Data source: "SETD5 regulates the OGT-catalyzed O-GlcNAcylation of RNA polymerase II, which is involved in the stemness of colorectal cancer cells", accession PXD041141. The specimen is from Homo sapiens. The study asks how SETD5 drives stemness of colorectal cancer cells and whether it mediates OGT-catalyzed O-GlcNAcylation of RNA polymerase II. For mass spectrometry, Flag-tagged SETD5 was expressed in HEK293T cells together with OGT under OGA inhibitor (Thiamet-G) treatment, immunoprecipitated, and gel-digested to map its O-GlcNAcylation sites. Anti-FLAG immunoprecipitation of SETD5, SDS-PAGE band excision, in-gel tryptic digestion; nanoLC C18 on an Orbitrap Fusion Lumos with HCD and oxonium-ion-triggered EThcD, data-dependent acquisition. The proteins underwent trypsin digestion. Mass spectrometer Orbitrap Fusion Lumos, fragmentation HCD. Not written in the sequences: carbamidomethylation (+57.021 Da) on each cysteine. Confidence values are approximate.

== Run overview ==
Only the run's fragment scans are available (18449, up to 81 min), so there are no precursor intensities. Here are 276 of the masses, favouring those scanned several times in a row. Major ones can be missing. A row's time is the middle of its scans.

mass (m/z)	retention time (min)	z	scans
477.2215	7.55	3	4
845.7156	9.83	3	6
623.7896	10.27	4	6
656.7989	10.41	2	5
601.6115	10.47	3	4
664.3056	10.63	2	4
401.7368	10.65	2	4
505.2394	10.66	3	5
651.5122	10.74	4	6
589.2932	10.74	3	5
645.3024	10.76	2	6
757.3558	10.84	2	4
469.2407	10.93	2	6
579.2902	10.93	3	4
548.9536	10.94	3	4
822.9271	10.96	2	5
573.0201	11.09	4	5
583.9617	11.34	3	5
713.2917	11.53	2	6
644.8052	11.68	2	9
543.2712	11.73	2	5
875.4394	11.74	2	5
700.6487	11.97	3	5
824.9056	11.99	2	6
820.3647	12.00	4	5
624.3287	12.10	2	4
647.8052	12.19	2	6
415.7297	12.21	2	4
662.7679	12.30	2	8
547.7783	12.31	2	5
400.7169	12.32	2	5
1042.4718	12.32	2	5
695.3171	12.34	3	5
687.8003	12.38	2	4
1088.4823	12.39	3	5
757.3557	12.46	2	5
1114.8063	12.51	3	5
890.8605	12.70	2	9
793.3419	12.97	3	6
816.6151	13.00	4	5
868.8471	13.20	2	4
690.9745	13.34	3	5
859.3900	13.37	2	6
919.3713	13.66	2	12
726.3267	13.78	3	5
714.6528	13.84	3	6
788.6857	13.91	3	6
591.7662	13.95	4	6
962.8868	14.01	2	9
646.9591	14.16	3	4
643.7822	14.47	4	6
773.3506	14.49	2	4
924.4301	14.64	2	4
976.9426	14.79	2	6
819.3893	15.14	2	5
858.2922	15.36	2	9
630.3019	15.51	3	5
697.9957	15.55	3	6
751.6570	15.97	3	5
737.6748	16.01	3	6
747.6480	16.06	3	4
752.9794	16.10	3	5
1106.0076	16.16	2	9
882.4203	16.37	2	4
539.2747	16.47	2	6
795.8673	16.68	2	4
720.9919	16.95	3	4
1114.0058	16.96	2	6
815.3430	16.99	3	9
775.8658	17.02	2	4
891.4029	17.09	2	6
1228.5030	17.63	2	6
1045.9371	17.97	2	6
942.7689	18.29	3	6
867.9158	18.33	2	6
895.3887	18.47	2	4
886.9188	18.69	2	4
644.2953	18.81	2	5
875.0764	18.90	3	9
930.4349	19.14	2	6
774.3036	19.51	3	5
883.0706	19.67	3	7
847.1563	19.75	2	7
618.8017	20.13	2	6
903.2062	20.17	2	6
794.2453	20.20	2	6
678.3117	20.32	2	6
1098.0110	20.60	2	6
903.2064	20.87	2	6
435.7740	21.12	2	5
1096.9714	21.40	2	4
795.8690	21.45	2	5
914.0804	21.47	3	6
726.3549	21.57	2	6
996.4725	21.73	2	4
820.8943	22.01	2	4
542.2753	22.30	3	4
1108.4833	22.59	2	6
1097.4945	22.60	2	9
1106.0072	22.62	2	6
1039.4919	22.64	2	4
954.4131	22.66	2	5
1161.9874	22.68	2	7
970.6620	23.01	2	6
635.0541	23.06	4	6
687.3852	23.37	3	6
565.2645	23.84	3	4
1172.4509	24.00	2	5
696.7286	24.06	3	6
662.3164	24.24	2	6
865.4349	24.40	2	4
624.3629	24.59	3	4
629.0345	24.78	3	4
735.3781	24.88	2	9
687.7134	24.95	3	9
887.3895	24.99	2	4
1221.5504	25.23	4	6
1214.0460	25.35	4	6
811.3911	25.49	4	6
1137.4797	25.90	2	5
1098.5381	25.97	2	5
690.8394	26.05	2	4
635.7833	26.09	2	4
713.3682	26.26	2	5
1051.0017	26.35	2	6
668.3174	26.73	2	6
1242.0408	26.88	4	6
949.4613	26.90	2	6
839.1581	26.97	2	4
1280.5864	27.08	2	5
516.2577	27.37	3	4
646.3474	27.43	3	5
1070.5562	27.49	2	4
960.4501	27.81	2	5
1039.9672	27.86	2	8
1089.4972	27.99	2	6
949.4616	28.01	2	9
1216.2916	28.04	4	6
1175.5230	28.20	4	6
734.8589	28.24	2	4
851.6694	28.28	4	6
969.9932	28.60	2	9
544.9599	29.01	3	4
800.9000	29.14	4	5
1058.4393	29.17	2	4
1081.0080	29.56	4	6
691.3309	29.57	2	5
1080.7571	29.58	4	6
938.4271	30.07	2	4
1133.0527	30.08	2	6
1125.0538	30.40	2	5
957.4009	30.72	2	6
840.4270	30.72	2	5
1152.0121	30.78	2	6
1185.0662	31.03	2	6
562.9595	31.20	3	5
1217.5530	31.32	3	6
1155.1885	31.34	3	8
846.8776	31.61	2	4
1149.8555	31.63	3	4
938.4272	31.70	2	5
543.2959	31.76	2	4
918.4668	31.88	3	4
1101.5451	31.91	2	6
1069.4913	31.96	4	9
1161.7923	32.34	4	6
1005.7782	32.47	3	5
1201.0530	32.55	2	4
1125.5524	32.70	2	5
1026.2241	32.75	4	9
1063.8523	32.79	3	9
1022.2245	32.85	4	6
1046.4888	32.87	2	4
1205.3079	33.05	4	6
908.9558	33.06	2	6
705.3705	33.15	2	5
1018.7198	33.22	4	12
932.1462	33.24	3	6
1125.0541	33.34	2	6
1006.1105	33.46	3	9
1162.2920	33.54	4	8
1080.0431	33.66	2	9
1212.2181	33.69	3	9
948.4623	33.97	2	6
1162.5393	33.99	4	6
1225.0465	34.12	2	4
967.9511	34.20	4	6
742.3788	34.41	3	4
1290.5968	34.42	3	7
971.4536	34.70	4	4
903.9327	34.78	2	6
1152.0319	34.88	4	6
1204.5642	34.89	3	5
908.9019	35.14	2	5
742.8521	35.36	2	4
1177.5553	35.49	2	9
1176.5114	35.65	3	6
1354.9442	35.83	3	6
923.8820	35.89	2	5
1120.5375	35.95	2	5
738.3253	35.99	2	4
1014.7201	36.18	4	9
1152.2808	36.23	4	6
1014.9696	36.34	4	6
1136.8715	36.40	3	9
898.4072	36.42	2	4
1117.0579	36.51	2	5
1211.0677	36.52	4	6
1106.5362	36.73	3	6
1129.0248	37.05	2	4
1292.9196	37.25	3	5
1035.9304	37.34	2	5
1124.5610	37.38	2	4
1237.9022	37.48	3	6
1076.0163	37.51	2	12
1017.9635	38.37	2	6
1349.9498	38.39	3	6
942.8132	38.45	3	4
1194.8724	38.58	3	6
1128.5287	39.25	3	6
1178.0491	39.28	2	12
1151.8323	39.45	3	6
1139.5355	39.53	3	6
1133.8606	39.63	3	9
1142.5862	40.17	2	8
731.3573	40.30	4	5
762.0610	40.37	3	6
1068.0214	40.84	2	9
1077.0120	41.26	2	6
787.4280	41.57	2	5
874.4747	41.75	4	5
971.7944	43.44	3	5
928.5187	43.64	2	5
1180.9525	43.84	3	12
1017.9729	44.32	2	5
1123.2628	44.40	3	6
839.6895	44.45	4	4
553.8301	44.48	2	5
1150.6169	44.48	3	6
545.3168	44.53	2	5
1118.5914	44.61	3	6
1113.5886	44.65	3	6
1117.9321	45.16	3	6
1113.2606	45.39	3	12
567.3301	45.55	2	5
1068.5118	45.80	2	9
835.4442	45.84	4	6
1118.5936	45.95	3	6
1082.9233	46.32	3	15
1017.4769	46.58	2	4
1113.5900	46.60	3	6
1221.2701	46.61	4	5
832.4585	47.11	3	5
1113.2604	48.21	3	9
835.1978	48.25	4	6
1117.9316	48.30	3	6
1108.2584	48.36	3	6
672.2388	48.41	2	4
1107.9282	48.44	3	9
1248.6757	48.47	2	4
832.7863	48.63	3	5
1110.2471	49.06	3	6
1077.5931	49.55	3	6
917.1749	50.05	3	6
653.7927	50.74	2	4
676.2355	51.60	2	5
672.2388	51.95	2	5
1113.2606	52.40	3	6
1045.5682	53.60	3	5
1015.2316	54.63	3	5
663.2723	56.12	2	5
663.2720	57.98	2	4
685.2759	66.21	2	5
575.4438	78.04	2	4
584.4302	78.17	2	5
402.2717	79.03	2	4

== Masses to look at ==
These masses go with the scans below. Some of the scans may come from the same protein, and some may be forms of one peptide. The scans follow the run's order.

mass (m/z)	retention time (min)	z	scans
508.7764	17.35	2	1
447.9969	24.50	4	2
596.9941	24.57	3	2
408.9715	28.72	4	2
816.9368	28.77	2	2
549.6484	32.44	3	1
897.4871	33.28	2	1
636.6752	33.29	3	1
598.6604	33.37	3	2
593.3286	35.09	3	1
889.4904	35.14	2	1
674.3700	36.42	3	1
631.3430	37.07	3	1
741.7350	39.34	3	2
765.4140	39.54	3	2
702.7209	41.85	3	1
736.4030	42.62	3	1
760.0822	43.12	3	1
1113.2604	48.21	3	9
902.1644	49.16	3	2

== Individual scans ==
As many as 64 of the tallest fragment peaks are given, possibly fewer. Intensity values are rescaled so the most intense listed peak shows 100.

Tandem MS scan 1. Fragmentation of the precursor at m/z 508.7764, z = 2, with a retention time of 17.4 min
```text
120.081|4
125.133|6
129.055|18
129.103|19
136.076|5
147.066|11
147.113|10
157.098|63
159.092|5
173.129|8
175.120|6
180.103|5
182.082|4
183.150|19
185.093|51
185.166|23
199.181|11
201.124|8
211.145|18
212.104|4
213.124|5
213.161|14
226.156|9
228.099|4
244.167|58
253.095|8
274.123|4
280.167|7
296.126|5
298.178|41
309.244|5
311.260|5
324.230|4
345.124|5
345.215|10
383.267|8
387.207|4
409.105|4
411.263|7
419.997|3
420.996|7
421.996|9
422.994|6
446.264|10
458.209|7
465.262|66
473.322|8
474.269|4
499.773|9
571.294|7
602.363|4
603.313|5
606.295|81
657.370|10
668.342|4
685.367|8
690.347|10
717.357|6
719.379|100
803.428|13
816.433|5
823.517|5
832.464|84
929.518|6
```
Fragment assignments:
m/z 719.379: y6
m/z 832.464: y7
m/z 606.295: y5
m/z 465.262: y8 2+
m/z 157.098: a2
m/z 244.167: y2
m/z 185.093: b2
m/z 298.178: b3
m/z 183.150: PL-CO internal
m/z 129.103: y1-H2O
m/z 211.145: PL internal
m/z 446.264: y4
m/z 147.113: y1
m/z 345.215: y3
m/z 226.156: y2-H2O
m/z 499.773: precursor-H2O 2+
m/z 383.267: a4
m/z 411.263: b4
m/z 280.167: b3-H2O
m/z 571.294: b5
m/z 929.518: y8
m/z 274.123: IC internal
m/z 324.230: PLI internal
m/z 387.207: LIC internal
Proposed peptides: {"SPLICTTPK": "confident"}
Source protein: Histone-lysine N-methyltransferase SETD5 (SETD5, Q9C0A6)

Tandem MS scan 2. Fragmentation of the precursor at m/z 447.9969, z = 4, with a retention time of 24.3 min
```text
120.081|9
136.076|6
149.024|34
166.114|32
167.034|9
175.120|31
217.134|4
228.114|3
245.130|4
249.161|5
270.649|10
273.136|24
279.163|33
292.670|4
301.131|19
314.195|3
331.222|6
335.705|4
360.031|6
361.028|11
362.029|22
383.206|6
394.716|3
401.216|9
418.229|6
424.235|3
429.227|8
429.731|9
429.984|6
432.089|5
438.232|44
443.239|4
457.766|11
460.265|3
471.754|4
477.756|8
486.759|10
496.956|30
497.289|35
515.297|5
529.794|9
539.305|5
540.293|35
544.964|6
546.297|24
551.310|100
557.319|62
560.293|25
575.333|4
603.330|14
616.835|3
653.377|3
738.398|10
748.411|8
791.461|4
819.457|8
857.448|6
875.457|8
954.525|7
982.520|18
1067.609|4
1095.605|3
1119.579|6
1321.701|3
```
Fragment assignments:
m/z 551.310: y13 3+
m/z 557.319: y4
m/z 438.232: b7 2+
m/z 540.293: y4-NH3
m/z 497.289: y12 3+ isotope
m/z 279.163: y4 2+
m/z 166.114: y2 2+
m/z 175.120: y1
m/z 496.956: y12 3+
m/z 560.293: b9 2+
m/z 273.136: a2
m/z 301.131: b2
m/z 603.330: y10 2+
m/z 457.766: y7 2+
m/z 486.759: b8 2+
m/z 270.649: y4-NH3 2+
m/z 120.081: immonium F
m/z 529.794: y9 2+
m/z 477.756: b8-H2O 2+
m/z 429.227: b7-H2O 2+
m/z 875.457: b7
m/z 331.222: y2
m/z 136.076: immonium Y
m/z 857.448: b7-H2O
m/z 383.206: PER internal
m/z 1119.579: b9
m/z 539.305: y4-H2O
m/z 335.705: y5 2+
m/z 217.134: PF-CO internal
m/z 245.130: PF internal
m/z 292.670: b4 2+
m/z 443.239: y3-NH3
m/z 314.195: y2-NH3
m/z 653.377: y5-NH3
m/z 460.265: y3
m/z 616.835: b10 2+
m/z 394.716: b6 2+
Proposed peptides: {"HYIR(me)FGSPFIPERR": "probable"}
Source protein: Histone-lysine N-methyltransferase SETD5 (SETD5, Q9C0A6)

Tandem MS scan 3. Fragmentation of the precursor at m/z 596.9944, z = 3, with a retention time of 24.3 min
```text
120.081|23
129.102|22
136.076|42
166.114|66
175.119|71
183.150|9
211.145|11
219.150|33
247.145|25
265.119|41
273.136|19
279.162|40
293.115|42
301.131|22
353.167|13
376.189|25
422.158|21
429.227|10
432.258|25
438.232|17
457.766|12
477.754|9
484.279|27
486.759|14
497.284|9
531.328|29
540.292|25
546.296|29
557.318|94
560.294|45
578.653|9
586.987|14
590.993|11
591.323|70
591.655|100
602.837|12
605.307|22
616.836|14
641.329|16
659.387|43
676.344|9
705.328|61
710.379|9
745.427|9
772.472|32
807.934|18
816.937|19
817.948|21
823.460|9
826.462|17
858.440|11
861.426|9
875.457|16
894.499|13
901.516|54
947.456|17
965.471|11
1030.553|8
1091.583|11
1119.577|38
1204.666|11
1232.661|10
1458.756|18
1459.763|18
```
Same neutral mass as scan 2, at another charge and at about the same time. The peaks in common include that scan's b9, b9 2+, b10 2+, y1, y2 2+, y4, y4 2+ and y7 2+.
Fragment assignments:
m/z 591.655: precursor-NH3 3+ isotope
m/z 557.318: y4
m/z 175.119: y1
m/z 591.323: precursor-NH3 3+
m/z 166.114: y2 2+
m/z 560.294: b9 2+
m/z 136.076: immonium Y
m/z 279.162: y4 2+
m/z 1119.577: b9
m/z 540.292: y4-NH3
m/z 120.081: immonium F
m/z 301.131: b2
m/z 817.948: y13-NH3 2+
m/z 273.136: a2
m/z 1459.763: b12 isotope
m/z 807.934: b13 2+
m/z 1458.756: b12
m/z 826.462: y13 2+
m/z 438.232: b7 2+
m/z 875.457: b7
m/z 616.836: b10 2+
m/z 486.759: b8 2+
m/z 457.766: y7 2+
m/z 1091.583: a9
m/z 211.145: IP internal
m/z 1204.666: a10
m/z 590.993: precursor-H2O 3+
m/z 429.227: b7-H2O 2+
m/z 1232.661: b10
m/z 183.150: IP-CO internal
m/z 477.754: b8-H2O 2+
Proposed peptides: {"HYIR(me)FGSPFIPERR": "probable"}
Source protein: Histone-lysine N-methyltransferase SETD5 (SETD5, Q9C0A6)

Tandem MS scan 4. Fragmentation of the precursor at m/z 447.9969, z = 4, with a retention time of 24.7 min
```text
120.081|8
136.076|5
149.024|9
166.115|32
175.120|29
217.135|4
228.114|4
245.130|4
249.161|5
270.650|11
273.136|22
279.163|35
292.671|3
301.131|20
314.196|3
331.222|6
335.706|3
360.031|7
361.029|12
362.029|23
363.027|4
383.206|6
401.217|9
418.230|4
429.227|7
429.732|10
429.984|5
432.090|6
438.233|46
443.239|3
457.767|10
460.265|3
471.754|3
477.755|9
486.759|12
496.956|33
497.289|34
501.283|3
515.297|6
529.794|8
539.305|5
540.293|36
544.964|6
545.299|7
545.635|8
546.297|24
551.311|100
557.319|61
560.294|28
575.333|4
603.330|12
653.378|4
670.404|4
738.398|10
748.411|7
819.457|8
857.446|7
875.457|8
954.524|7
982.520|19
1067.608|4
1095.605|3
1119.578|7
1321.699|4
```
The same precursor as scan 2 and at about the same time. Shared peaks include scan 2's y4, y4 2+, y5 2+, y7 2+, y9 2+, y10 2+, y12 3+ and y13 3+.
Fragment assignments:
m/z 551.311: y13 3+
m/z 557.319: y4
m/z 438.233: b7 2+
m/z 540.293: y4-NH3
m/z 279.163: y4 2+
m/z 497.289: y12 3+ isotope
m/z 496.956: y12 3+
m/z 166.115: y2 2+
m/z 175.120: y1
m/z 560.294: b9 2+
m/z 273.136: a2
m/z 301.131: b2
m/z 603.330: y10 2+
m/z 486.759: b8 2+
m/z 270.650: y4-NH3 2+
m/z 457.767: y7 2+
m/z 477.755: b8-H2O 2+
m/z 529.794: y9 2+
m/z 120.081: immonium F
m/z 875.457: b7
m/z 429.227: b7-H2O 2+
m/z 857.446: b7-H2O
m/z 1119.578: b9
m/z 383.206: PER internal
m/z 331.222: y2
m/z 136.076: immonium Y
m/z 539.305: y4-H2O
m/z 245.130: PF internal
m/z 217.135: PF-CO internal
m/z 670.404: y5
m/z 653.378: y5-NH3
m/z 335.706: y5 2+
m/z 314.196: y2-NH3
m/z 501.283: y8 2+
m/z 292.671: b4 2+
m/z 460.265: y3
m/z 443.239: y3-NH3
Proposed peptides: {"HYIR(me)FGSPFIPERR": "probable"}
Source protein: Histone-lysine N-methyltransferase SETD5 (SETD5, Q9C0A6)

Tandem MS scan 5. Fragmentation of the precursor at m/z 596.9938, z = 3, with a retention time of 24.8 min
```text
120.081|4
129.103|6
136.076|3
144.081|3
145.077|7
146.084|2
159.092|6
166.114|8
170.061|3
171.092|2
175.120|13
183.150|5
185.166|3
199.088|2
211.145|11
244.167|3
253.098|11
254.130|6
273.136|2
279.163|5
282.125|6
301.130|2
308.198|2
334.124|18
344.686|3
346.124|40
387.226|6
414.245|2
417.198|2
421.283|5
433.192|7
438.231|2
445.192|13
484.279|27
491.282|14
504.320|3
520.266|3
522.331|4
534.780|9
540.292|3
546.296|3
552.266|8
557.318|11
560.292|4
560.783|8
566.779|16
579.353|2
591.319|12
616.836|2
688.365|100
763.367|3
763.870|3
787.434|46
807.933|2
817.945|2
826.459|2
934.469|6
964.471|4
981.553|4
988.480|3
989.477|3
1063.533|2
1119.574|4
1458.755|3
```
Same neutral mass as scan 2, in a different charge state and at about the same time. The peaks in common include scan 2's b7 2+, b9, b9 2+, b10 2+, y1, y2 2+, y4 and y4 2+.
Fragment assignments:
m/z 175.120: y1
m/z 591.319: precursor-NH3 3+
m/z 557.318: y4
m/z 166.114: y2 2+
m/z 279.163: y4 2+
m/z 120.081: immonium F
m/z 560.292: b9 2+
m/z 1119.574: b9
m/z 136.076: immonium Y
m/z 1458.755: b12
m/z 540.292: y4-NH3
m/z 273.136: a2
m/z 807.933: b13 2+
m/z 301.130: b2
m/z 438.231: b7 2+
m/z 616.836: b10 2+
m/z 817.945: y13-NH3 2+
m/z 826.459: y13 2+
Proposed peptides: {"HYIR(me)FGSPFIPERR": "likely"}
Source protein: Histone-lysine N-methyltransferase SETD5 (SETD5, Q9C0A6), if the peptide is right

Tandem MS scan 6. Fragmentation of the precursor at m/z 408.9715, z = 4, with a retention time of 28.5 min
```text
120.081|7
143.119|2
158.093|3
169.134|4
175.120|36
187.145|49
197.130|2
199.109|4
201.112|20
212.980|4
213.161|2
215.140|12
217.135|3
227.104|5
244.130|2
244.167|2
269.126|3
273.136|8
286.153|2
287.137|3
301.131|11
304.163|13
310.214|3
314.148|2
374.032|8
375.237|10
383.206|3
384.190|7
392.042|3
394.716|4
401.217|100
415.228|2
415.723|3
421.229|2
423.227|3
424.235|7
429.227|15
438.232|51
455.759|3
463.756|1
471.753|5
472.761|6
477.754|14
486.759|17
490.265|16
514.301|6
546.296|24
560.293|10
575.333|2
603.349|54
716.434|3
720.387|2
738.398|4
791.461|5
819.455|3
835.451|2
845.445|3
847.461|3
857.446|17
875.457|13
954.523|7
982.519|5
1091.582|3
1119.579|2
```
Compared with scan 2, the neutral mass is about 156.10 Da lighter. Recurring here: scan 2's b2, b6 2+, b7, b7 2+, b8 2+, b9, b9 2+ and y1. Moved by the same mass, divided by the ion's charge: scan 2's y3 to 304.163 (y2 here), y4 to 401.217 (y3 here), y4 2+ to 201.112 (y3 2+ here).
Fragment assignments:
m/z 401.217: y3
m/z 438.232: b7 2+
m/z 175.120: y1
m/z 201.112: y3 2+
m/z 857.446: b7-H2O
m/z 486.759: b8 2+
m/z 429.227: b7-H2O 2+
m/z 477.754: b8-H2O 2+
m/z 875.457: b7
m/z 304.163: y2
m/z 301.131: b2
m/z 560.293: b9 2+
m/z 273.136: a2
m/z 384.190: y3-NH3
m/z 120.081: immonium F
m/z 514.301: y4
m/z 227.104: PE internal
m/z 394.716: b6 2+
m/z 199.109: PE-CO internal
m/z 158.093: y1-NH3
m/z 847.461: a7
m/z 383.206: y3-H2O
m/z 287.137: y2-NH3
m/z 1091.582: a9
m/z 1119.579: b9
m/z 286.153: y2-H2O
Proposed peptides: {"HYIR(me)FGSPFIPER": "probable"}
Source protein: Histone-lysine N-methyltransferase SETD5 (SETD5, Q9C0A6)

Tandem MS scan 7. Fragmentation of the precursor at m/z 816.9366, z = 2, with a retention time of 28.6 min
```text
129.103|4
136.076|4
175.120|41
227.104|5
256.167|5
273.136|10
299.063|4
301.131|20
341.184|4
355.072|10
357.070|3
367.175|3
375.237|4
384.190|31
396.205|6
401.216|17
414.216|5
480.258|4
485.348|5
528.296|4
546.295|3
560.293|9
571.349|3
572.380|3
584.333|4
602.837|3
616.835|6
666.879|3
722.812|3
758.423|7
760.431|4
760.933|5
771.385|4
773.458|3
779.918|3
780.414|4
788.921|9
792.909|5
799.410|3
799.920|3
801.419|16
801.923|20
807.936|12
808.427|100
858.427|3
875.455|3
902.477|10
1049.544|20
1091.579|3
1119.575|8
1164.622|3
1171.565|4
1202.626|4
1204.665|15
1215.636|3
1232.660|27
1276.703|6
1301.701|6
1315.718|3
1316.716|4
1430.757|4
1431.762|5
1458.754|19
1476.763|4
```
Same neutral mass as scan 6, in a different charge state and at about the same time. Shared peaks include scan 6's b2, b7, b9, b9 2+, y1 and y3.
Fragment assignments:
m/z 808.427: precursor-NH3 2+
m/z 175.120: y1
m/z 384.190: y3-NH3
m/z 1232.660: b10
m/z 1049.544: y9
m/z 301.131: b2
m/z 1458.754: b12
m/z 401.216: y3
m/z 1204.665: a10
m/z 807.936: precursor-H2O 2+
m/z 273.136: a2
m/z 902.477: y8
m/z 560.293: b9 2+
m/z 1119.575: b9
m/z 758.423: y6
m/z 396.205: b3-H2O
m/z 616.835: b10 2+
m/z 414.216: b3
m/z 227.104: PE internal
m/z 1431.762: a12 isotope
m/z 136.076: immonium Y
m/z 584.333: b4
m/z 1430.757: a12
m/z 1316.716: y11-NH3 isotope
m/z 1315.718: y11-NH3
m/z 858.427: b7-NH3
m/z 875.455: b7
m/z 1215.636: b10-NH3
m/z 666.879: y11 2+
m/z 1091.579: a9
Proposed peptides: {"HYIR(me)FGSPFIPER": "probable"}
Source protein: Histone-lysine N-methyltransferase SETD5 (SETD5, Q9C0A6)

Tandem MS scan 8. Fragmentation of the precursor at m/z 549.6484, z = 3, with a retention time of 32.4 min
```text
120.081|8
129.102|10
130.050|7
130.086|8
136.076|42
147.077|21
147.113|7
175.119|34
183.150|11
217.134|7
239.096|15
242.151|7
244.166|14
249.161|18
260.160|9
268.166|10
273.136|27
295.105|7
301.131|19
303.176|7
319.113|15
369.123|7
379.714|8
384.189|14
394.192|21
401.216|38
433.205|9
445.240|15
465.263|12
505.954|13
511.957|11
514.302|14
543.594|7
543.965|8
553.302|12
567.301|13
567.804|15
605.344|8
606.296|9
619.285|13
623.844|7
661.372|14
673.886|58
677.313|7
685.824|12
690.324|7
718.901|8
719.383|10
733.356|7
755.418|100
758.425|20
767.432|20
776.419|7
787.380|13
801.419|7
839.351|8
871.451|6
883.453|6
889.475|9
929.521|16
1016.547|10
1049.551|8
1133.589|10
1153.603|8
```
Relative to scan 1, this peptide measures about 630.39 Da heavier. Recurring here: that scan's y1, y2, y5, y6, y8 and y8 2+.
Fragment assignments:
m/z 767.432: y14 2+
m/z 758.425: y14-H2O 2+
m/z 929.521: y8
m/z 244.166: y2
m/z 465.263: y8 2+
m/z 183.150: a2
m/z 511.957: y14 3+
m/z 719.383: y6
m/z 129.102: y1-H2O
m/z 1016.547: y9
m/z 268.166: b3
m/z 606.296: y5
m/z 130.086: y1-NH3
m/z 543.965: precursor-NH3 3+
m/z 718.901: y13 2+
m/z 1153.603: y10
m/z 147.113: y1
Proposed peptides: {"LPGLIHSPLICTTPK": "confident"}
Source protein: Histone-lysine N-methyltransferase SETD5 (SETD5, Q9C0A6)

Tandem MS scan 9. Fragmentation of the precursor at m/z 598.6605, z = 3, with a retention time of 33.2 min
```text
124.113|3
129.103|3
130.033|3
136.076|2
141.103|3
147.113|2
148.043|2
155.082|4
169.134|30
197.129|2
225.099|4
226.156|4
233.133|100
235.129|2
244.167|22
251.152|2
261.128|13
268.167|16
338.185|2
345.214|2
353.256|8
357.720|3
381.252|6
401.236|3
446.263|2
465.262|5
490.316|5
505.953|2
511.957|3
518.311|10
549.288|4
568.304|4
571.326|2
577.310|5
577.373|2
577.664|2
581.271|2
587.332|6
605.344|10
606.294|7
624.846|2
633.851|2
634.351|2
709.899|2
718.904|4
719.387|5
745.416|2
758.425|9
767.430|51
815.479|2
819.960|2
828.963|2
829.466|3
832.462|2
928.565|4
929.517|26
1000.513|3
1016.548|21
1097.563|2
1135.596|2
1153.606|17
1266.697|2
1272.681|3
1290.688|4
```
Compared with scan 8, the neutral mass is about 147.04 Da heavier. Shared peaks include that scan's y5, y8, y8 2+, y9, y10, y13 2+, y14 2+ and y14 3+.
Fragment assignments:
m/z 233.133: a2
m/z 767.430: y14 2+
m/z 929.517: y8
m/z 244.167: y2
m/z 1016.548: y9
m/z 1153.606: y10
m/z 268.167: LPG internal
m/z 261.128: b2
m/z 518.311: PGLIH internal
m/z 605.344: PGLIHS internal
m/z 758.425: y14-H2O 2+
m/z 606.294: y5
m/z 381.252: LPGL internal
m/z 577.310: y10 2+
m/z 465.262: y8 2+
m/z 718.904: y13 2+
m/z 155.082: PG internal
m/z 226.156: y2-H2O
m/z 568.304: y10-H2O 2+
m/z 225.099: HS internal
m/z 129.103: y1-H2O
m/z 511.957: y14 3+
m/z 251.152: IH internal
m/z 577.373: b6-CH4SO
m/z 345.214: y3
m/z 147.113: y1
m/z 446.263: y4
m/z 1135.596: y10-H2O
m/z 338.185: IHS internal
m/z 634.351: y11 2+ isotope
m/z 633.851: y11 2+
m/z 624.846: y11-H2O 2+
m/z 1266.697: y11
m/z 197.129: b2-CH4SO
m/z 832.462: y7
m/z 709.899: y13-H2O 2+
Proposed peptides: {"M(ox)LPGLIHSPLICTTPK": "confident"}
Source protein: Histone-lysine N-methyltransferase SETD5 (SETD5, Q9C0A6)

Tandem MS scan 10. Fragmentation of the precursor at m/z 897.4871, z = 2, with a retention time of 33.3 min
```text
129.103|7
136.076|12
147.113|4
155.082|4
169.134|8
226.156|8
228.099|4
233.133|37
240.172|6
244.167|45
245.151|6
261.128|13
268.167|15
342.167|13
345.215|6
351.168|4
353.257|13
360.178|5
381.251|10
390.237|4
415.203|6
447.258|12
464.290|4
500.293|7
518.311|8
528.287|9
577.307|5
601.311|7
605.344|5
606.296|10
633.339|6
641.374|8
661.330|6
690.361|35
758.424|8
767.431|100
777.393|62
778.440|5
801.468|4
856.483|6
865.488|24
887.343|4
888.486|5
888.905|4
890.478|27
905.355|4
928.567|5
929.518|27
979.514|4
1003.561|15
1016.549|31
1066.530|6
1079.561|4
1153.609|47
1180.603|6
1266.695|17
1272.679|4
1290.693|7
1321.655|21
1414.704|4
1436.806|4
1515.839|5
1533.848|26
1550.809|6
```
The same neutral mass as scan 9, in a different charge state and at about the same time. Shared peaks include scan 9's y3, y5, y8, y9, y10, y10 2+, y11 and y14 2+.
Fragment assignments:
m/z 767.431: y14 2+
m/z 1153.609: y10
m/z 244.167: y2
m/z 233.133: a2
m/z 1016.549: y9
m/z 929.518: y8
m/z 1533.848: y14
m/z 865.488: precursor-CH4SO 2+
m/z 1266.695: y11
m/z 268.167: LPG internal
m/z 261.128: b2
m/z 381.251: LPGL internal
m/z 606.296: y5
m/z 528.287: b5
m/z 758.424: y14-H2O 2+
m/z 226.156: y2-H2O
m/z 518.311: PGLIH internal
m/z 641.374: b6
m/z 500.293: a5
m/z 129.103: y1-H2O
m/z 1550.809: b14
m/z 415.203: b4
m/z 345.215: y3
m/z 888.486: precursor-H2O 2+
m/z 577.307: y10 2+
m/z 1515.839: y14-H2O
m/z 605.344: PGLIHS internal
m/z 147.113: y1
m/z 801.468: b8-CH4SO
m/z 1436.806: y13
m/z 155.082: PG internal
m/z 464.290: b5-CH4SO
Proposed peptides: {"M(ox)LPGLIHSPLICTTPK": "confident"}
Source protein: Histone-lysine N-methyltransferase SETD5 (SETD5, Q9C0A6)

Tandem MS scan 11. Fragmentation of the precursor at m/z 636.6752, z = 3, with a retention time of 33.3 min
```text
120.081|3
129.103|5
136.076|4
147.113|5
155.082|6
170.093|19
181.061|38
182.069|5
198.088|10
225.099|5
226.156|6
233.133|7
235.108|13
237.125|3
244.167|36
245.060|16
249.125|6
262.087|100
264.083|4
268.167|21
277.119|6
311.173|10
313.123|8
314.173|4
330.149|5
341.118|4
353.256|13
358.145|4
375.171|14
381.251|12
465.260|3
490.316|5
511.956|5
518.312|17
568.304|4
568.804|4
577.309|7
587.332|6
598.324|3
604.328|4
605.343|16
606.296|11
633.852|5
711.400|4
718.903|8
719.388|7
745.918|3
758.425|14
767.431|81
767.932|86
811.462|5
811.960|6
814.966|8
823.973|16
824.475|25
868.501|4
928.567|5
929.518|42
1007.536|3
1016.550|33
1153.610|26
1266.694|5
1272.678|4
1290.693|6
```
Compared with scan 9, the neutral mass is about 114.04 Da heavier. Recurring here: scan 9's y9, y10, y10 2+, y11, y11 2+, y13 2+, y14 2+ and y14 3+. Moved by the same mass: that scan's b2 to 375.171 (b3 here).
Fragment assignments:
m/z 262.087: b2
m/z 767.932: y14 2+ isotope
m/z 767.431: y14 2+
m/z 929.518: y8
m/z 244.167: y2
m/z 1016.550: y9
m/z 1153.610: y10
m/z 824.475: y15 2+ isotope
m/z 268.167: LPG internal
m/z 518.312: PGLIH internal
m/z 823.973: y15 2+
m/z 605.343: PGLIHS internal
m/z 245.060: b2-NH3
m/z 758.425: y14-H2O 2+
m/z 375.171: b3
m/z 381.251: LPGL internal
m/z 606.296: y5
m/z 311.173: b3-CH4SO
m/z 198.088: b2-CH4SO
m/z 814.966: y15-H2O 2+
m/z 718.903: y13 2+
m/z 577.309: y10 2+
m/z 226.156: y2-H2O
m/z 155.082: PG internal
m/z 1266.694: y11
m/z 147.113: y1
m/z 633.852: y11 2+
m/z 511.956: y14 3+
m/z 225.099: HS internal
m/z 129.103: y1-H2O
m/z 568.804: y10-H2O 2+ isotope
m/z 568.304: y10-H2O 2+
m/z 358.145: b3-NH3
m/z 465.260: y8 2+
Proposed peptides: {"NM(ox)LPGLIHSPLICTTPK": "confident"}
Source protein: Histone-lysine N-methyltransferase SETD5 (SETD5, Q9C0A6)

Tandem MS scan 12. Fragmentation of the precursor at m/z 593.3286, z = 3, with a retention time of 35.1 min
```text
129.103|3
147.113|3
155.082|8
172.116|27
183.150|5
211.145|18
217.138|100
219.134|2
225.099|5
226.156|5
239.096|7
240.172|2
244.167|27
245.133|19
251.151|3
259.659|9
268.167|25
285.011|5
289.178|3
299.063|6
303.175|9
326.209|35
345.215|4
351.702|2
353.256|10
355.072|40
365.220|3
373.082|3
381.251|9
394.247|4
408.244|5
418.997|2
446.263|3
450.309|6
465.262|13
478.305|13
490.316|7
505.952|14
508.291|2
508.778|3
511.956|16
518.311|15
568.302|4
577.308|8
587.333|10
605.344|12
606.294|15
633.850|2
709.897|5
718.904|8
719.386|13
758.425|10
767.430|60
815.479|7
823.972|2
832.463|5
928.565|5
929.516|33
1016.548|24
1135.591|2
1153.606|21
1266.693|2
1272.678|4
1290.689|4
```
Compared with scan 10, this peptide measures about 16.00 Da lighter. Shared peaks include scan 10's y3, y5, y8, y9, y10, y10 2+, y11 and y14 2+. Moved by the same mass: that scan's b2 to 245.133.
Fragment assignments:
m/z 217.138: a2
m/z 767.430: y14 2+
m/z 929.516: y8
m/z 244.167: y2
m/z 268.167: LPG internal
m/z 1016.548: y9
m/z 1153.606: y10
m/z 245.133: b2
m/z 211.145: LP internal
m/z 511.956: y14 3+
m/z 518.311: PGLIH internal
m/z 606.294: y5
m/z 719.386: y6
m/z 465.262: y8 2+
m/z 605.344: PGLIHS internal
m/z 758.425: y14-H2O 2+
m/z 587.333: precursor-H2O 3+
m/z 381.251: LPGL internal
m/z 155.082: PG internal
m/z 577.308: y10 2+
m/z 718.904: y13 2+
m/z 226.156: y2-H2O
m/z 183.150: LP-CO internal
m/z 832.463: y7
m/z 709.897: y13-H2O 2+
m/z 225.099: HS internal
m/z 568.302: y10-H2O 2+
m/z 345.215: y3
m/z 446.263: y4
m/z 251.151: IH internal
m/z 147.113: y1
m/z 129.103: y1-H2O
m/z 508.778: y9 2+
m/z 633.850: y11 2+
m/z 823.972: y15 2+
m/z 1135.591: y10-H2O
m/z 1266.693: y11
Proposed peptides: {"MLPGLIHSPLICTTPK": "confident"}
Source protein: Histone-lysine N-methyltransferase SETD5 (SETD5, Q9C0A6)

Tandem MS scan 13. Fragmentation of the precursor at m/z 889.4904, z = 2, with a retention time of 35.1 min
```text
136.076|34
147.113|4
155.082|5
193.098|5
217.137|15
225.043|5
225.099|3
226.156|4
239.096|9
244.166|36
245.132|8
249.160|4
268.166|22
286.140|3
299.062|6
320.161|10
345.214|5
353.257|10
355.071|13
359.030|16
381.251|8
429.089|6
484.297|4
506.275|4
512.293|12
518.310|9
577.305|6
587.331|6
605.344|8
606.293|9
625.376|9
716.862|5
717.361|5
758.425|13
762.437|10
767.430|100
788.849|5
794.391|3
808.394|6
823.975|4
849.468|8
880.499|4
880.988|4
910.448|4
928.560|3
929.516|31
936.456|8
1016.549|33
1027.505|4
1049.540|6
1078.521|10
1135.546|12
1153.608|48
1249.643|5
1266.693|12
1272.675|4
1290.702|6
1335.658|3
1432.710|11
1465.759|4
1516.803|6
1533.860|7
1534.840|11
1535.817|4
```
The same neutral mass as scan 12, in a different charge state and at about the same time. Recurring here: scan 12's y5, y8, y9, y10, y10 2+, y11, y14 2+ and y15 2+.
Fragment assignments:
m/z 767.430: y14 2+
m/z 1153.608: y10
m/z 244.166: y2
m/z 1016.549: y9
m/z 929.516: y8
m/z 268.166: LPG internal
m/z 217.137: a2
m/z 758.425: y14-H2O 2+
m/z 512.293: b5
m/z 1266.693: y11
m/z 762.437: b7
m/z 606.293: y5
m/z 518.310: PGLIH internal
m/z 625.376: b6
m/z 849.468: b8
m/z 381.251: LPGL internal
m/z 245.132: b2
m/z 605.344: PGLIHS internal
m/z 1533.860: y14
m/z 577.305: y10 2+
m/z 1516.803: b14-H2O
m/z 155.082: PG internal
m/z 345.214: y3
m/z 226.156: y2-H2O
m/z 147.113: y1
m/z 484.297: a5
m/z 823.975: y15 2+
m/z 225.099: HS internal
Proposed peptides: {"MLPGLIHSPLICTTPK": "confident"}
Source protein: Histone-lysine N-methyltransferase SETD5 (SETD5, Q9C0A6)

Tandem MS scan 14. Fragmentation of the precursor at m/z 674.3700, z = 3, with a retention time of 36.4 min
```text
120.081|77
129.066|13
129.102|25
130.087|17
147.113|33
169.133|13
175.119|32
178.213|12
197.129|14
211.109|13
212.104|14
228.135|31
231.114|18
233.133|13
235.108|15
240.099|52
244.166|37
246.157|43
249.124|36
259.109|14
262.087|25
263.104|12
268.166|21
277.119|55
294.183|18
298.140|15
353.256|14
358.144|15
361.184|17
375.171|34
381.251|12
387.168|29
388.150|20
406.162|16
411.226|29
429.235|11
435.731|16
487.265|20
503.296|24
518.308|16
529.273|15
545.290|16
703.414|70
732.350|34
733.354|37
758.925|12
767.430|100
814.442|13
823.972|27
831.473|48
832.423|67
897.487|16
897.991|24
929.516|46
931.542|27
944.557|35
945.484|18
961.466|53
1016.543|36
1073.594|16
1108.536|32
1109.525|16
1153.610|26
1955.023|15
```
Compared with scan 11, the neutral mass is about 113.08 Da heavier. Shared peaks include scan 11's y1, y2, y8, y9, y10, y14 2+ and y15 2+. Shifted by that mass: scan 11's b2 to 375.171 (b3 here).
Fragment assignments:
m/z 767.430: y14 2+
m/z 929.516: y8
m/z 244.166: y2
m/z 1016.543: y9
m/z 375.171: b3
m/z 147.113: y1
m/z 228.135: b2
m/z 823.972: y15 2+
m/z 1153.610: y10
m/z 129.102: y1-H2O
m/z 897.991: y16 2+ isotope
m/z 268.166: LPG internal
m/z 130.087: y1-NH3
m/z 518.308: PGLIH internal
m/z 897.487: y16 2+
m/z 358.144: b3-NH3
m/z 211.109: b2-NH3
m/z 381.251: LPGL internal
m/z 429.235: y4-NH3
Proposed peptides: {"LNM(ox)LPGLIHSPLICTTPK": "probable"}
Source protein: Histone-lysine N-methyltransferase SETD5 (SETD5, Q9C0A6)

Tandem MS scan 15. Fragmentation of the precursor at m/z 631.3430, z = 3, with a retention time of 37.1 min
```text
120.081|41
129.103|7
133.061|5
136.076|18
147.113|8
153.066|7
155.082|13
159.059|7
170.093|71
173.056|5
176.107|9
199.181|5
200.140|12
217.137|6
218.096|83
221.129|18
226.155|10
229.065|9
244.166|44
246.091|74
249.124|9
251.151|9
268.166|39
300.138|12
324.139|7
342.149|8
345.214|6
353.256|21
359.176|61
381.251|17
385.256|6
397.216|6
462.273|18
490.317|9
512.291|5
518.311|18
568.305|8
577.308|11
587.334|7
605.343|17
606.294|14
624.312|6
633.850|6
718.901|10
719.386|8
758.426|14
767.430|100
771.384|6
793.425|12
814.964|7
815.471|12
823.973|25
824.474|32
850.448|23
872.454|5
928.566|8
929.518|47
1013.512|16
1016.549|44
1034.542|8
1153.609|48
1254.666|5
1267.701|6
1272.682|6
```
Relative to scan 11, the neutral mass is about 16.00 Da lighter. Shared peaks include scan 11's y8, y9, y10, y10 2+, y11 2+, y13 2+, y14 2+ and y15 2+. Shifted by that mass: scan 11's b2 to 246.091, b3 to 359.176.
Fragment assignments:
m/z 767.430: y14 2+
m/z 218.096: a2
m/z 246.091: b2
m/z 359.176: b3
m/z 1153.609: y10
m/z 929.518: y8
m/z 1016.549: y9
m/z 244.166: y2
m/z 268.166: LPG internal
m/z 824.474: y15 2+ isotope
m/z 823.973: y15 2+
m/z 518.311: PGLIH internal
m/z 381.251: LPGL internal
m/z 605.343: PGLIHS internal
m/z 606.294: y5
m/z 758.426: y14-H2O 2+
m/z 155.082: PG internal
m/z 815.471: y15-H2O 2+ isotope
m/z 577.308: y10 2+
m/z 226.155: y2-H2O
m/z 718.901: y13 2+
m/z 229.065: b2-NH3
m/z 251.151: IH internal
m/z 342.149: b3-NH3
m/z 147.113: y1
m/z 568.305: y10-H2O 2+
m/z 587.334: b11 2+
m/z 814.964: y15-H2O 2+
m/z 129.103: y1-H2O
m/z 345.214: y3
m/z 633.850: y11 2+
Proposed peptides: {"NMLPGLIHSPLICTTPK": "confident"}
Source protein: Histone-lysine N-methyltransferase SETD5 (SETD5, Q9C0A6)

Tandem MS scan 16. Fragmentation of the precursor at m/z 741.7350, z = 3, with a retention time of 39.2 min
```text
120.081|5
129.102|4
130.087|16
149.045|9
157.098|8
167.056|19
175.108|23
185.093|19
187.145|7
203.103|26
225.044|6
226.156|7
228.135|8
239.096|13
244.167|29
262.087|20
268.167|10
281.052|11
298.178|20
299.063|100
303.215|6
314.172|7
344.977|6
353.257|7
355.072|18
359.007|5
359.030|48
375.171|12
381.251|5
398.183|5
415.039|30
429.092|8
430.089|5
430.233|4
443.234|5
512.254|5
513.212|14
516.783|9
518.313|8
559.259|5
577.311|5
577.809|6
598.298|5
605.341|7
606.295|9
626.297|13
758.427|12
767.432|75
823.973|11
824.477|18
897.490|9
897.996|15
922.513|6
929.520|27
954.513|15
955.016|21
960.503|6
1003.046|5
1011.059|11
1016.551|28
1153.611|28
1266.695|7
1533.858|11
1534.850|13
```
Against scan 14, this peptide measures about 202.09 Da heavier. Recurring here: scan 14's y2, y8, y9, y10, y14 2+, y15 2+ and y16 2+. Moved by the same mass: scan 14's b2 to 430.233 (b4 here).
Fragment assignments:
m/z 767.432: y14 2+
m/z 244.167: y2
m/z 1016.551: y9
m/z 1153.611: y10
m/z 929.520: y8
m/z 203.103: b2
m/z 175.108: a2
m/z 955.016: y17 2+ isotope
m/z 262.087: NM(ox) internal
m/z 298.178: b3-H2O
m/z 185.093: b2-H2O
m/z 824.477: y15 2+ isotope
m/z 130.087: y1-NH3
m/z 897.996: y16 2+ isotope
m/z 954.513: y17 2+
m/z 1534.850: y14 isotope
m/z 758.427: y14-H2O 2+
m/z 375.171: LNM(ox) internal
m/z 1533.858: y14
m/z 823.973: y15 2+
m/z 1011.059: y18 2+
m/z 268.167: LPG internal
m/z 897.490: y16 2+
m/z 606.295: y5
m/z 518.313: PGLIH internal
m/z 228.135: LN internal
m/z 605.341: PGLIHS internal
m/z 226.156: y2-H2O
m/z 1266.695: y11
m/z 922.513: y17-CH4SO 2+
m/z 577.809: y10 2+ isotope
m/z 381.251: LPGL internal
m/z 577.311: y10 2+
m/z 559.259: b5-H2O
m/z 430.233: b4
m/z 129.102: y1-H2O
Proposed peptides: {"TTLNM(ox)LPGLIHSPLICTTPK": "confident"}
Source protein: Histone-lysine N-methyltransferase SETD5 (SETD5, Q9C0A6)

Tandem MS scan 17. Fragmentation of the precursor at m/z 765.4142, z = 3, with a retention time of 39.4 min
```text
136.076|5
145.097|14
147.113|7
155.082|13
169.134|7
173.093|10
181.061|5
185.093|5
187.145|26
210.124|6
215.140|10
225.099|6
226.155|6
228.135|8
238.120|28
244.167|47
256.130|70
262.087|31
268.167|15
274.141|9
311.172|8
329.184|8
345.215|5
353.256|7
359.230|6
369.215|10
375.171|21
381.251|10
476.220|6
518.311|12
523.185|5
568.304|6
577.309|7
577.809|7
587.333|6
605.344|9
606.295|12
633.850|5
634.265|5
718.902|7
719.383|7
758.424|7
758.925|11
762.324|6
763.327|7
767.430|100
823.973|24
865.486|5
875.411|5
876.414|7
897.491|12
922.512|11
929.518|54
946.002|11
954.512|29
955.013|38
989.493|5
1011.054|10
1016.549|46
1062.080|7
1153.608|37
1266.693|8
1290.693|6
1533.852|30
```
Relative to scan 16, this peptide measures about 71.04 Da heavier. Recurring here: that scan's y10 2+, y11, y14, y14 2+, y15 2+, y16 2+, y17 2+ and y18 2+. Shifted by that mass: scan 16's b2 to 274.141 (b3 here).
Fragment assignments:
m/z 767.430: y14 2+
m/z 256.130: b3-H2O
m/z 929.518: y8
m/z 244.167: y2
m/z 1016.549: y9
m/z 955.013: y17 2+ isotope
m/z 1153.608: y10
m/z 262.087: NM(ox) internal
m/z 1533.852: y14
m/z 954.512: y17 2+
m/z 187.145: TL-CO internal
m/z 823.973: y15 2+
m/z 375.171: LNM(ox) internal
m/z 268.167: LPG internal
m/z 145.097: a2
m/z 155.082: b2-H2O
m/z 606.295: y5
m/z 897.491: y16 2+
m/z 518.311: PGLIH internal
m/z 922.512: y17-CH4SO 2+
m/z 758.925: y14-H2O 2+ isotope
m/z 946.002: y17-NH3 2+
m/z 173.093: b2
m/z 369.215: b4-H2O
m/z 381.251: LPGL internal
m/z 1011.054: y18 2+
m/z 215.140: TL internal
m/z 274.141: b3
m/z 605.344: PGLIHS internal
m/z 1266.693: y11
m/z 329.184: TLN internal
m/z 228.135: LN internal
m/z 311.172: TLN-H2O internal
m/z 577.809: y10 2+ isotope
m/z 577.309: y10 2+
m/z 718.902: y13 2+
m/z 758.424: y14-H2O 2+
m/z 147.113: y1
m/z 719.383: y6
m/z 226.155: y2-H2O
m/z 225.099: HS internal
m/z 476.220: TLNM(ox) internal
m/z 568.304: y10-H2O 2+
m/z 865.486: y16-CH4SO 2+
m/z 633.850: y11 2+
m/z 345.215: y3
m/z 185.093: SP internal
Proposed peptides: {"ATTLNM(ox)LPGLIHSPLICTTPK": "confident"}
Source protein: Histone-lysine N-methyltransferase SETD5 (SETD5, Q9C0A6)

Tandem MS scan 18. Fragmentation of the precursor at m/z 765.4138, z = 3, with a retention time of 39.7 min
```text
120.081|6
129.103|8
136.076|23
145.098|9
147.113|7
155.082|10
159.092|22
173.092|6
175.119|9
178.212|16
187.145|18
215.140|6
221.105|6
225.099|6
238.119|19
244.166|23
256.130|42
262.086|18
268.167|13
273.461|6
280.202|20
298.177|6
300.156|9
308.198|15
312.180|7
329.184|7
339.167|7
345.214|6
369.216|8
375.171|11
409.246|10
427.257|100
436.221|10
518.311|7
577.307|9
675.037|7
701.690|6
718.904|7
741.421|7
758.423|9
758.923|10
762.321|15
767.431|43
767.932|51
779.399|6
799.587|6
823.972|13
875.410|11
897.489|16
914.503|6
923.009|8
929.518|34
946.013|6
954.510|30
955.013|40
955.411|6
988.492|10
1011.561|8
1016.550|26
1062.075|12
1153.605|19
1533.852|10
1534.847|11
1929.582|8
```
Same precursor as scan 17 and at about the same time. Recurring here: scan 17's y10, y10 2+, y13 2+, y14, y14 2+, y15 2+, y16 2+ and y17 2+.
Fragment assignments:
m/z 767.932: y14 2+ isotope
m/z 767.431: y14 2+
m/z 256.130: b3-H2O
m/z 955.013: y17 2+ isotope
m/z 929.518: y8
m/z 954.510: y17 2+
m/z 1016.550: y9
m/z 244.166: y2
m/z 1153.605: y10
m/z 897.489: y16 2+
m/z 823.972: y15 2+
m/z 268.167: LPG internal
m/z 1534.847: y14 isotope
m/z 375.171: LNM(ox) internal
m/z 758.923: y14-NH3 2+
m/z 1533.852: y14
m/z 155.082: b2-H2O
m/z 577.307: y10 2+
m/z 300.156: TTP internal
m/z 145.098: a2
m/z 758.423: y14-H2O 2+
m/z 129.103: y1-H2O
m/z 369.216: b4-H2O
m/z 518.311: PGLIH internal
m/z 147.113: y1
m/z 718.904: y13 2+
m/z 329.184: TLN internal
m/z 345.214: y3
m/z 298.177: SPL internal
m/z 173.092: b2
Proposed peptides: {"ATTLNM(ox)LPGLIHSPLICTTPK": "confident"}
Source protein: Histone-lysine N-methyltransferase SETD5 (SETD5, Q9C0A6)

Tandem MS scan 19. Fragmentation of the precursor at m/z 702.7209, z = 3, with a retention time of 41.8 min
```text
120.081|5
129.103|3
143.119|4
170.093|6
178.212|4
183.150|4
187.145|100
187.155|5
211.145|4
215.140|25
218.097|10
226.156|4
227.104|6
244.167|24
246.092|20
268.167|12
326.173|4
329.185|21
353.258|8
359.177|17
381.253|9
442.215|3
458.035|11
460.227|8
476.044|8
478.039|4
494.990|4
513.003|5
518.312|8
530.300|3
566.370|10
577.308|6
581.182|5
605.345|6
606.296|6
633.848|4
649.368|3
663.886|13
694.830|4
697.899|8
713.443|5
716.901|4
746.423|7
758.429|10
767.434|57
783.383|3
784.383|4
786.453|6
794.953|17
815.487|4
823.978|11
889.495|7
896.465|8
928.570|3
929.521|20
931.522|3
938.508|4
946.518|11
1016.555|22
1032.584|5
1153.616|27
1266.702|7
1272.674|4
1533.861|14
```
Compared with scan 15, this peptide measures about 214.13 Da heavier. The peaks in common include scan 15's y5, y8, y9, y10, y10 2+, y11 2+, y14 2+ and y15 2+. Shifted by that mass: that scan's b2 to 460.227 (b4 here).
Fragment assignments:
m/z 187.145: a2
m/z 767.434: y14 2+
m/z 1153.616: y10
m/z 215.140: b2
m/z 244.167: y2
m/z 1016.555: y9
m/z 329.185: b3
m/z 246.092: NM internal
m/z 929.521: y8
m/z 359.177: LNM internal
m/z 1533.861: y14
m/z 268.167: LPG internal
m/z 946.518: y17 2+
m/z 823.978: y15 2+
m/z 758.429: y14-H2O 2+
m/z 218.097: NM-CO internal
m/z 381.253: LPGL internal
m/z 518.312: PGLIH internal
m/z 460.227: b4
m/z 889.495: y16 2+
m/z 1266.702: y11
m/z 605.345: PGLIHS internal
m/z 606.296: y5
m/z 577.308: y10 2+
m/z 211.145: LP internal
m/z 226.156: y2-H2O
m/z 633.848: y11 2+
m/z 183.150: LP-CO internal
m/z 442.215: b4-H2O
m/z 129.103: y1-H2O
Proposed peptides: {"TLNMLPGLIHSPLICTTPK": "confident"}
Source protein: Histone-lysine N-methyltransferase SETD5 (SETD5, Q9C0A6)

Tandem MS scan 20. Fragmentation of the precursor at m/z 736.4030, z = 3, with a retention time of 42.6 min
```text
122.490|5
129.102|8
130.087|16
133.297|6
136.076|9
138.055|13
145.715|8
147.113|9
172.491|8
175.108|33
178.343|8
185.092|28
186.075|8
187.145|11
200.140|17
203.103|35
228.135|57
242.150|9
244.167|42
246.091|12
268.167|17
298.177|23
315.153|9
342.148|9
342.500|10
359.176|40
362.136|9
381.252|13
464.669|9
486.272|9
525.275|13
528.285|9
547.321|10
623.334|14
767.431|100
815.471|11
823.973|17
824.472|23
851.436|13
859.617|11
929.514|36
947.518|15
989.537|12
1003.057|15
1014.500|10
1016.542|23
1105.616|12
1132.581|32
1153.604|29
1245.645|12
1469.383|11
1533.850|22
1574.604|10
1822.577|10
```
Compared with scan 16, the neutral mass is about 16.00 Da lighter. Recurring here: scan 16's b2, y2, y8, y9, y10, y14, y14 2+ and y15 2+. Shifted by that mass, divided by the ion's charge: that scan's y18 2+ to 1003.057.
Fragment assignments:
m/z 767.431: y14 2+
m/z 228.135: LN internal
m/z 244.167: y2
m/z 359.176: LNM internal
m/z 929.514: y8
m/z 203.103: b2
m/z 175.108: a2
m/z 1153.604: y10
m/z 185.092: b2-H2O
m/z 298.177: b3-H2O
m/z 1016.542: y9
m/z 824.472: y15 2+ isotope
m/z 1533.850: y14
m/z 823.973: y15 2+
m/z 200.140: LN-CO internal
m/z 268.167: LPG internal
m/z 130.087: y1-NH3
m/z 1003.057: y18 2+
m/z 381.252: LPGL internal
m/z 246.091: NM internal
m/z 147.113: y1
m/z 129.102: y1-H2O
Proposed peptides: {"TTLNMLPGLIHSPLICTTPK": "probable"}
Source protein: Histone-lysine N-methyltransferase SETD5 (SETD5, Q9C0A6)

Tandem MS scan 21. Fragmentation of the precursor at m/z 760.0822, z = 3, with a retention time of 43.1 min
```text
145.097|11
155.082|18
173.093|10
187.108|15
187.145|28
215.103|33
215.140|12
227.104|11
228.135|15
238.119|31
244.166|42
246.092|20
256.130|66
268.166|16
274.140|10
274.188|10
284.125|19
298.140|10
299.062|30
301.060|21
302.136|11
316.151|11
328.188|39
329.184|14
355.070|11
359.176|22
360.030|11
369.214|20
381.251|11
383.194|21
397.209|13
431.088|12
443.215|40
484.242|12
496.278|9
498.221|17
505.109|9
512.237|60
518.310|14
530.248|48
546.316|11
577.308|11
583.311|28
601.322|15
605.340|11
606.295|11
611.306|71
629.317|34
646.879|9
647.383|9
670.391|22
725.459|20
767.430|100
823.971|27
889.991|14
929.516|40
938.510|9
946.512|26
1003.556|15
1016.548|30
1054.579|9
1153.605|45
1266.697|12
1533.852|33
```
Relative to scan 18, the neutral mass is about 15.99 Da lighter. Shared peaks include scan 18's y2, y8, y9, y10, y10 2+, y14, y14 2+ and y15 2+. Shifted by that mass, divided by the ion's charge: scan 18's y17 2+ to 946.512.
Fragment assignments:
m/z 767.430: y14 2+
m/z 256.130: b3-H2O
m/z 1153.605: y10
m/z 244.166: y2
m/z 929.516: y8
m/z 328.188: y3-NH3
m/z 1533.852: y14
m/z 1016.548: y9
m/z 823.971: y15 2+
m/z 946.512: y17 2+
m/z 359.176: LNM internal
m/z 369.214: b4-H2O
m/z 155.082: b2-H2O
m/z 268.166: LPG internal
m/z 518.310: PGLIH internal
m/z 329.184: TLN internal
m/z 1266.697: y11
m/z 484.242: b5-NH3
m/z 606.295: y5
m/z 577.308: y10 2+
m/z 381.251: LPGL internal
m/z 145.097: a2
m/z 605.340: PGLIHS internal
m/z 173.093: b2
m/z 274.140: b3
Proposed peptides: {"ATTLNMLPGLIHSPLICTTPK": "confident"}
Source protein: Histone-lysine N-methyltransferase SETD5 (SETD5, Q9C0A6)

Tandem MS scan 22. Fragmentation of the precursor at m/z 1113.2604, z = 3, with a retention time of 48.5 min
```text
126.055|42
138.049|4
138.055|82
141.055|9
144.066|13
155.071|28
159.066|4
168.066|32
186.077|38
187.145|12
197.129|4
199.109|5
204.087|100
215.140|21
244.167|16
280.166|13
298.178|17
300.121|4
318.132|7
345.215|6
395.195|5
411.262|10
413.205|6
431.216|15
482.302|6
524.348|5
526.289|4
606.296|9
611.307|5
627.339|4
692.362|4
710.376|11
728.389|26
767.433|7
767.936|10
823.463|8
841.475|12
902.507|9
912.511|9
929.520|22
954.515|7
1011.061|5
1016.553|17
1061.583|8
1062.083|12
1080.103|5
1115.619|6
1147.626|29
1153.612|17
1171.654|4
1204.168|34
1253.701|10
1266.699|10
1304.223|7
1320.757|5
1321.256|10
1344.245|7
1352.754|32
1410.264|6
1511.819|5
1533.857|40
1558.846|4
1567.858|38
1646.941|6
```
Fragment assignments:
m/z 204.087: oxonium HexNAc
m/z 138.055: oxonium HexNAc fragment
m/z 1533.857: y14
m/z 186.077: oxonium HexNAc-H2O
m/z 1567.858: Y0 2+
m/z 1204.168: y22 2+
m/z 1352.754: y25 2+
m/z 168.066: oxonium HexNAc-2H2O
m/z 1147.626: y21 2+
m/z 728.389: b7
m/z 929.520: y8
m/z 215.140: b2
m/z 1153.612: y10
m/z 298.178: b3-H2O
m/z 1016.553: y9
m/z 244.167: y2
m/z 431.216: b4
m/z 144.066: oxonium HexNAc fragment
m/z 1062.083: y19 2+ isotope
m/z 841.475: b8
m/z 187.145: a2
m/z 710.376: b7-H2O
m/z 1266.699: y11
m/z 1321.256: y25-CH4SO 2+ isotope
m/z 1253.701: y23 2+
m/z 767.936: y14 2+ isotope
m/z 411.262: PTVL internal
m/z 912.511: b9
m/z 606.296: y5
m/z 823.463: b8-H2O
m/z 1061.583: y19 2+
m/z 954.515: y17 2+
m/z 767.433: y14 2+
m/z 1304.223: y24 2+
m/z 1344.245: y25-NH3 2+
m/z 318.132: TTD internal
m/z 1646.941: y15
m/z 345.215: y3
m/z 1410.264: y26 2+
m/z 482.302: PTVLA internal
m/z 1115.619: y21-CH4SO 2+
m/z 413.205: b4-H2O
m/z 1320.757: y25-CH4SO 2+
m/z 199.109: PT internal
m/z 1011.061: y18 2+
m/z 611.307: b6-H2O
m/z 300.121: TTD-H2O internal
m/z 197.129: b2-H2O
Proposed peptides: {"ITTDPTVLATTLNM(ox)LPGLIHSPLICTTPK, carrying O-linked sugar of composition HexNAc1 (+203.079 Da) at an undetermined site": "probable"}
Source protein: Histone-lysine N-methyltransferase SETD5 (SETD5, Q9C0A6)

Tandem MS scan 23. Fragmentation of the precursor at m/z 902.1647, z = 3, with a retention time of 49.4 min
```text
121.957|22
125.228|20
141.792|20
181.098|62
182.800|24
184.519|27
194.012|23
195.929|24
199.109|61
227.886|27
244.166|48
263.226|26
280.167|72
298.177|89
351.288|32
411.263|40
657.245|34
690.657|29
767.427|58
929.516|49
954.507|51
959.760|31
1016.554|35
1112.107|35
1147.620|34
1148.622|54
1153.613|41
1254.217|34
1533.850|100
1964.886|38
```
Compared with scan 17, this peptide measures about 410.25 Da heavier. The peaks in common include that scan's y2, y8, y9, y10, y14, y14 2+ and y17 2+.
Fragment assignments:
m/z 1533.850: y14
m/z 298.177: b3
m/z 280.167: b3-H2O
m/z 181.098: b2-H2O
m/z 199.109: b2
m/z 767.427: y14 2+
m/z 954.507: y17 2+
m/z 929.516: y8
m/z 244.166: y2
m/z 1153.613: y10
m/z 411.263: b4
m/z 1112.107: y20 2+
m/z 1016.554: y9
m/z 1147.620: y21 2+
Proposed peptides: {"PTVLATTLNM(ox)LPGLIHSPLICTTPK": "probable"}
Source protein: Histone-lysine N-methyltransferase SETD5 (SETD5, Q9C0A6)

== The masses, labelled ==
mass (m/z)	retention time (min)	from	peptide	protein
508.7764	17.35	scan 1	SPLICTTPK	SETD5
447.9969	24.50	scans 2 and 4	HYIR(me)FGSPFIPERR	SETD5
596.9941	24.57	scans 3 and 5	HYIR(me)FGSPFIPERR	SETD5
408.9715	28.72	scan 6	HYIR(me)FGSPFIPER	SETD5
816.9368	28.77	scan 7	HYIR(me)FGSPFIPER	SETD5
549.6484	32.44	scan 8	LPGLIHSPLICTTPK	SETD5
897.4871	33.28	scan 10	M(ox)LPGLIHSPLICTTPK	SETD5
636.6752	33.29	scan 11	NM(ox)LPGLIHSPLICTTPK	SETD5
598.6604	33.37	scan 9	M(ox)LPGLIHSPLICTTPK	SETD5
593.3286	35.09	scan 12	MLPGLIHSPLICTTPK	SETD5
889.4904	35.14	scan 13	MLPGLIHSPLICTTPK	SETD5
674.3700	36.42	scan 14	LNM(ox)LPGLIHSPLICTTPK	SETD5
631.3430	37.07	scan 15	NMLPGLIHSPLICTTPK	SETD5
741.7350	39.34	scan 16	TTLNM(ox)LPGLIHSPLICTTPK	SETD5
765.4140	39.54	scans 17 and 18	ATTLNM(ox)LPGLIHSPLICTTPK	SETD5
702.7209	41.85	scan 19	TLNMLPGLIHSPLICTTPK	SETD5
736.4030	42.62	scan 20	TTLNMLPGLIHSPLICTTPK	SETD5
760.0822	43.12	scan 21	ATTLNMLPGLIHSPLICTTPK	SETD5
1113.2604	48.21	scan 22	ITTDPTVLATTLNM(ox)LPGLIHSPLICTTPK + O-linked sugar of composition HexNAc1 (+203.079 Da) (site open)	SETD5
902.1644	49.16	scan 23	PTVLATTLNM(ox)LPGLIHSPLICTTPK	SETD5

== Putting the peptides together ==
- Scans 1, 2, 3, 4, 6, 7, 8, 9, 10, 11, 12, 13, 14, 15, 16, 17, 18, 19, 20, 21, 22 and 23: 12 peptides of Histone-lysine N-methyltransferase SETD5 (SETD5, Q9C0A6). These scans cover residues 725-767 of its 1442 residues. Scan 5 may belong here too.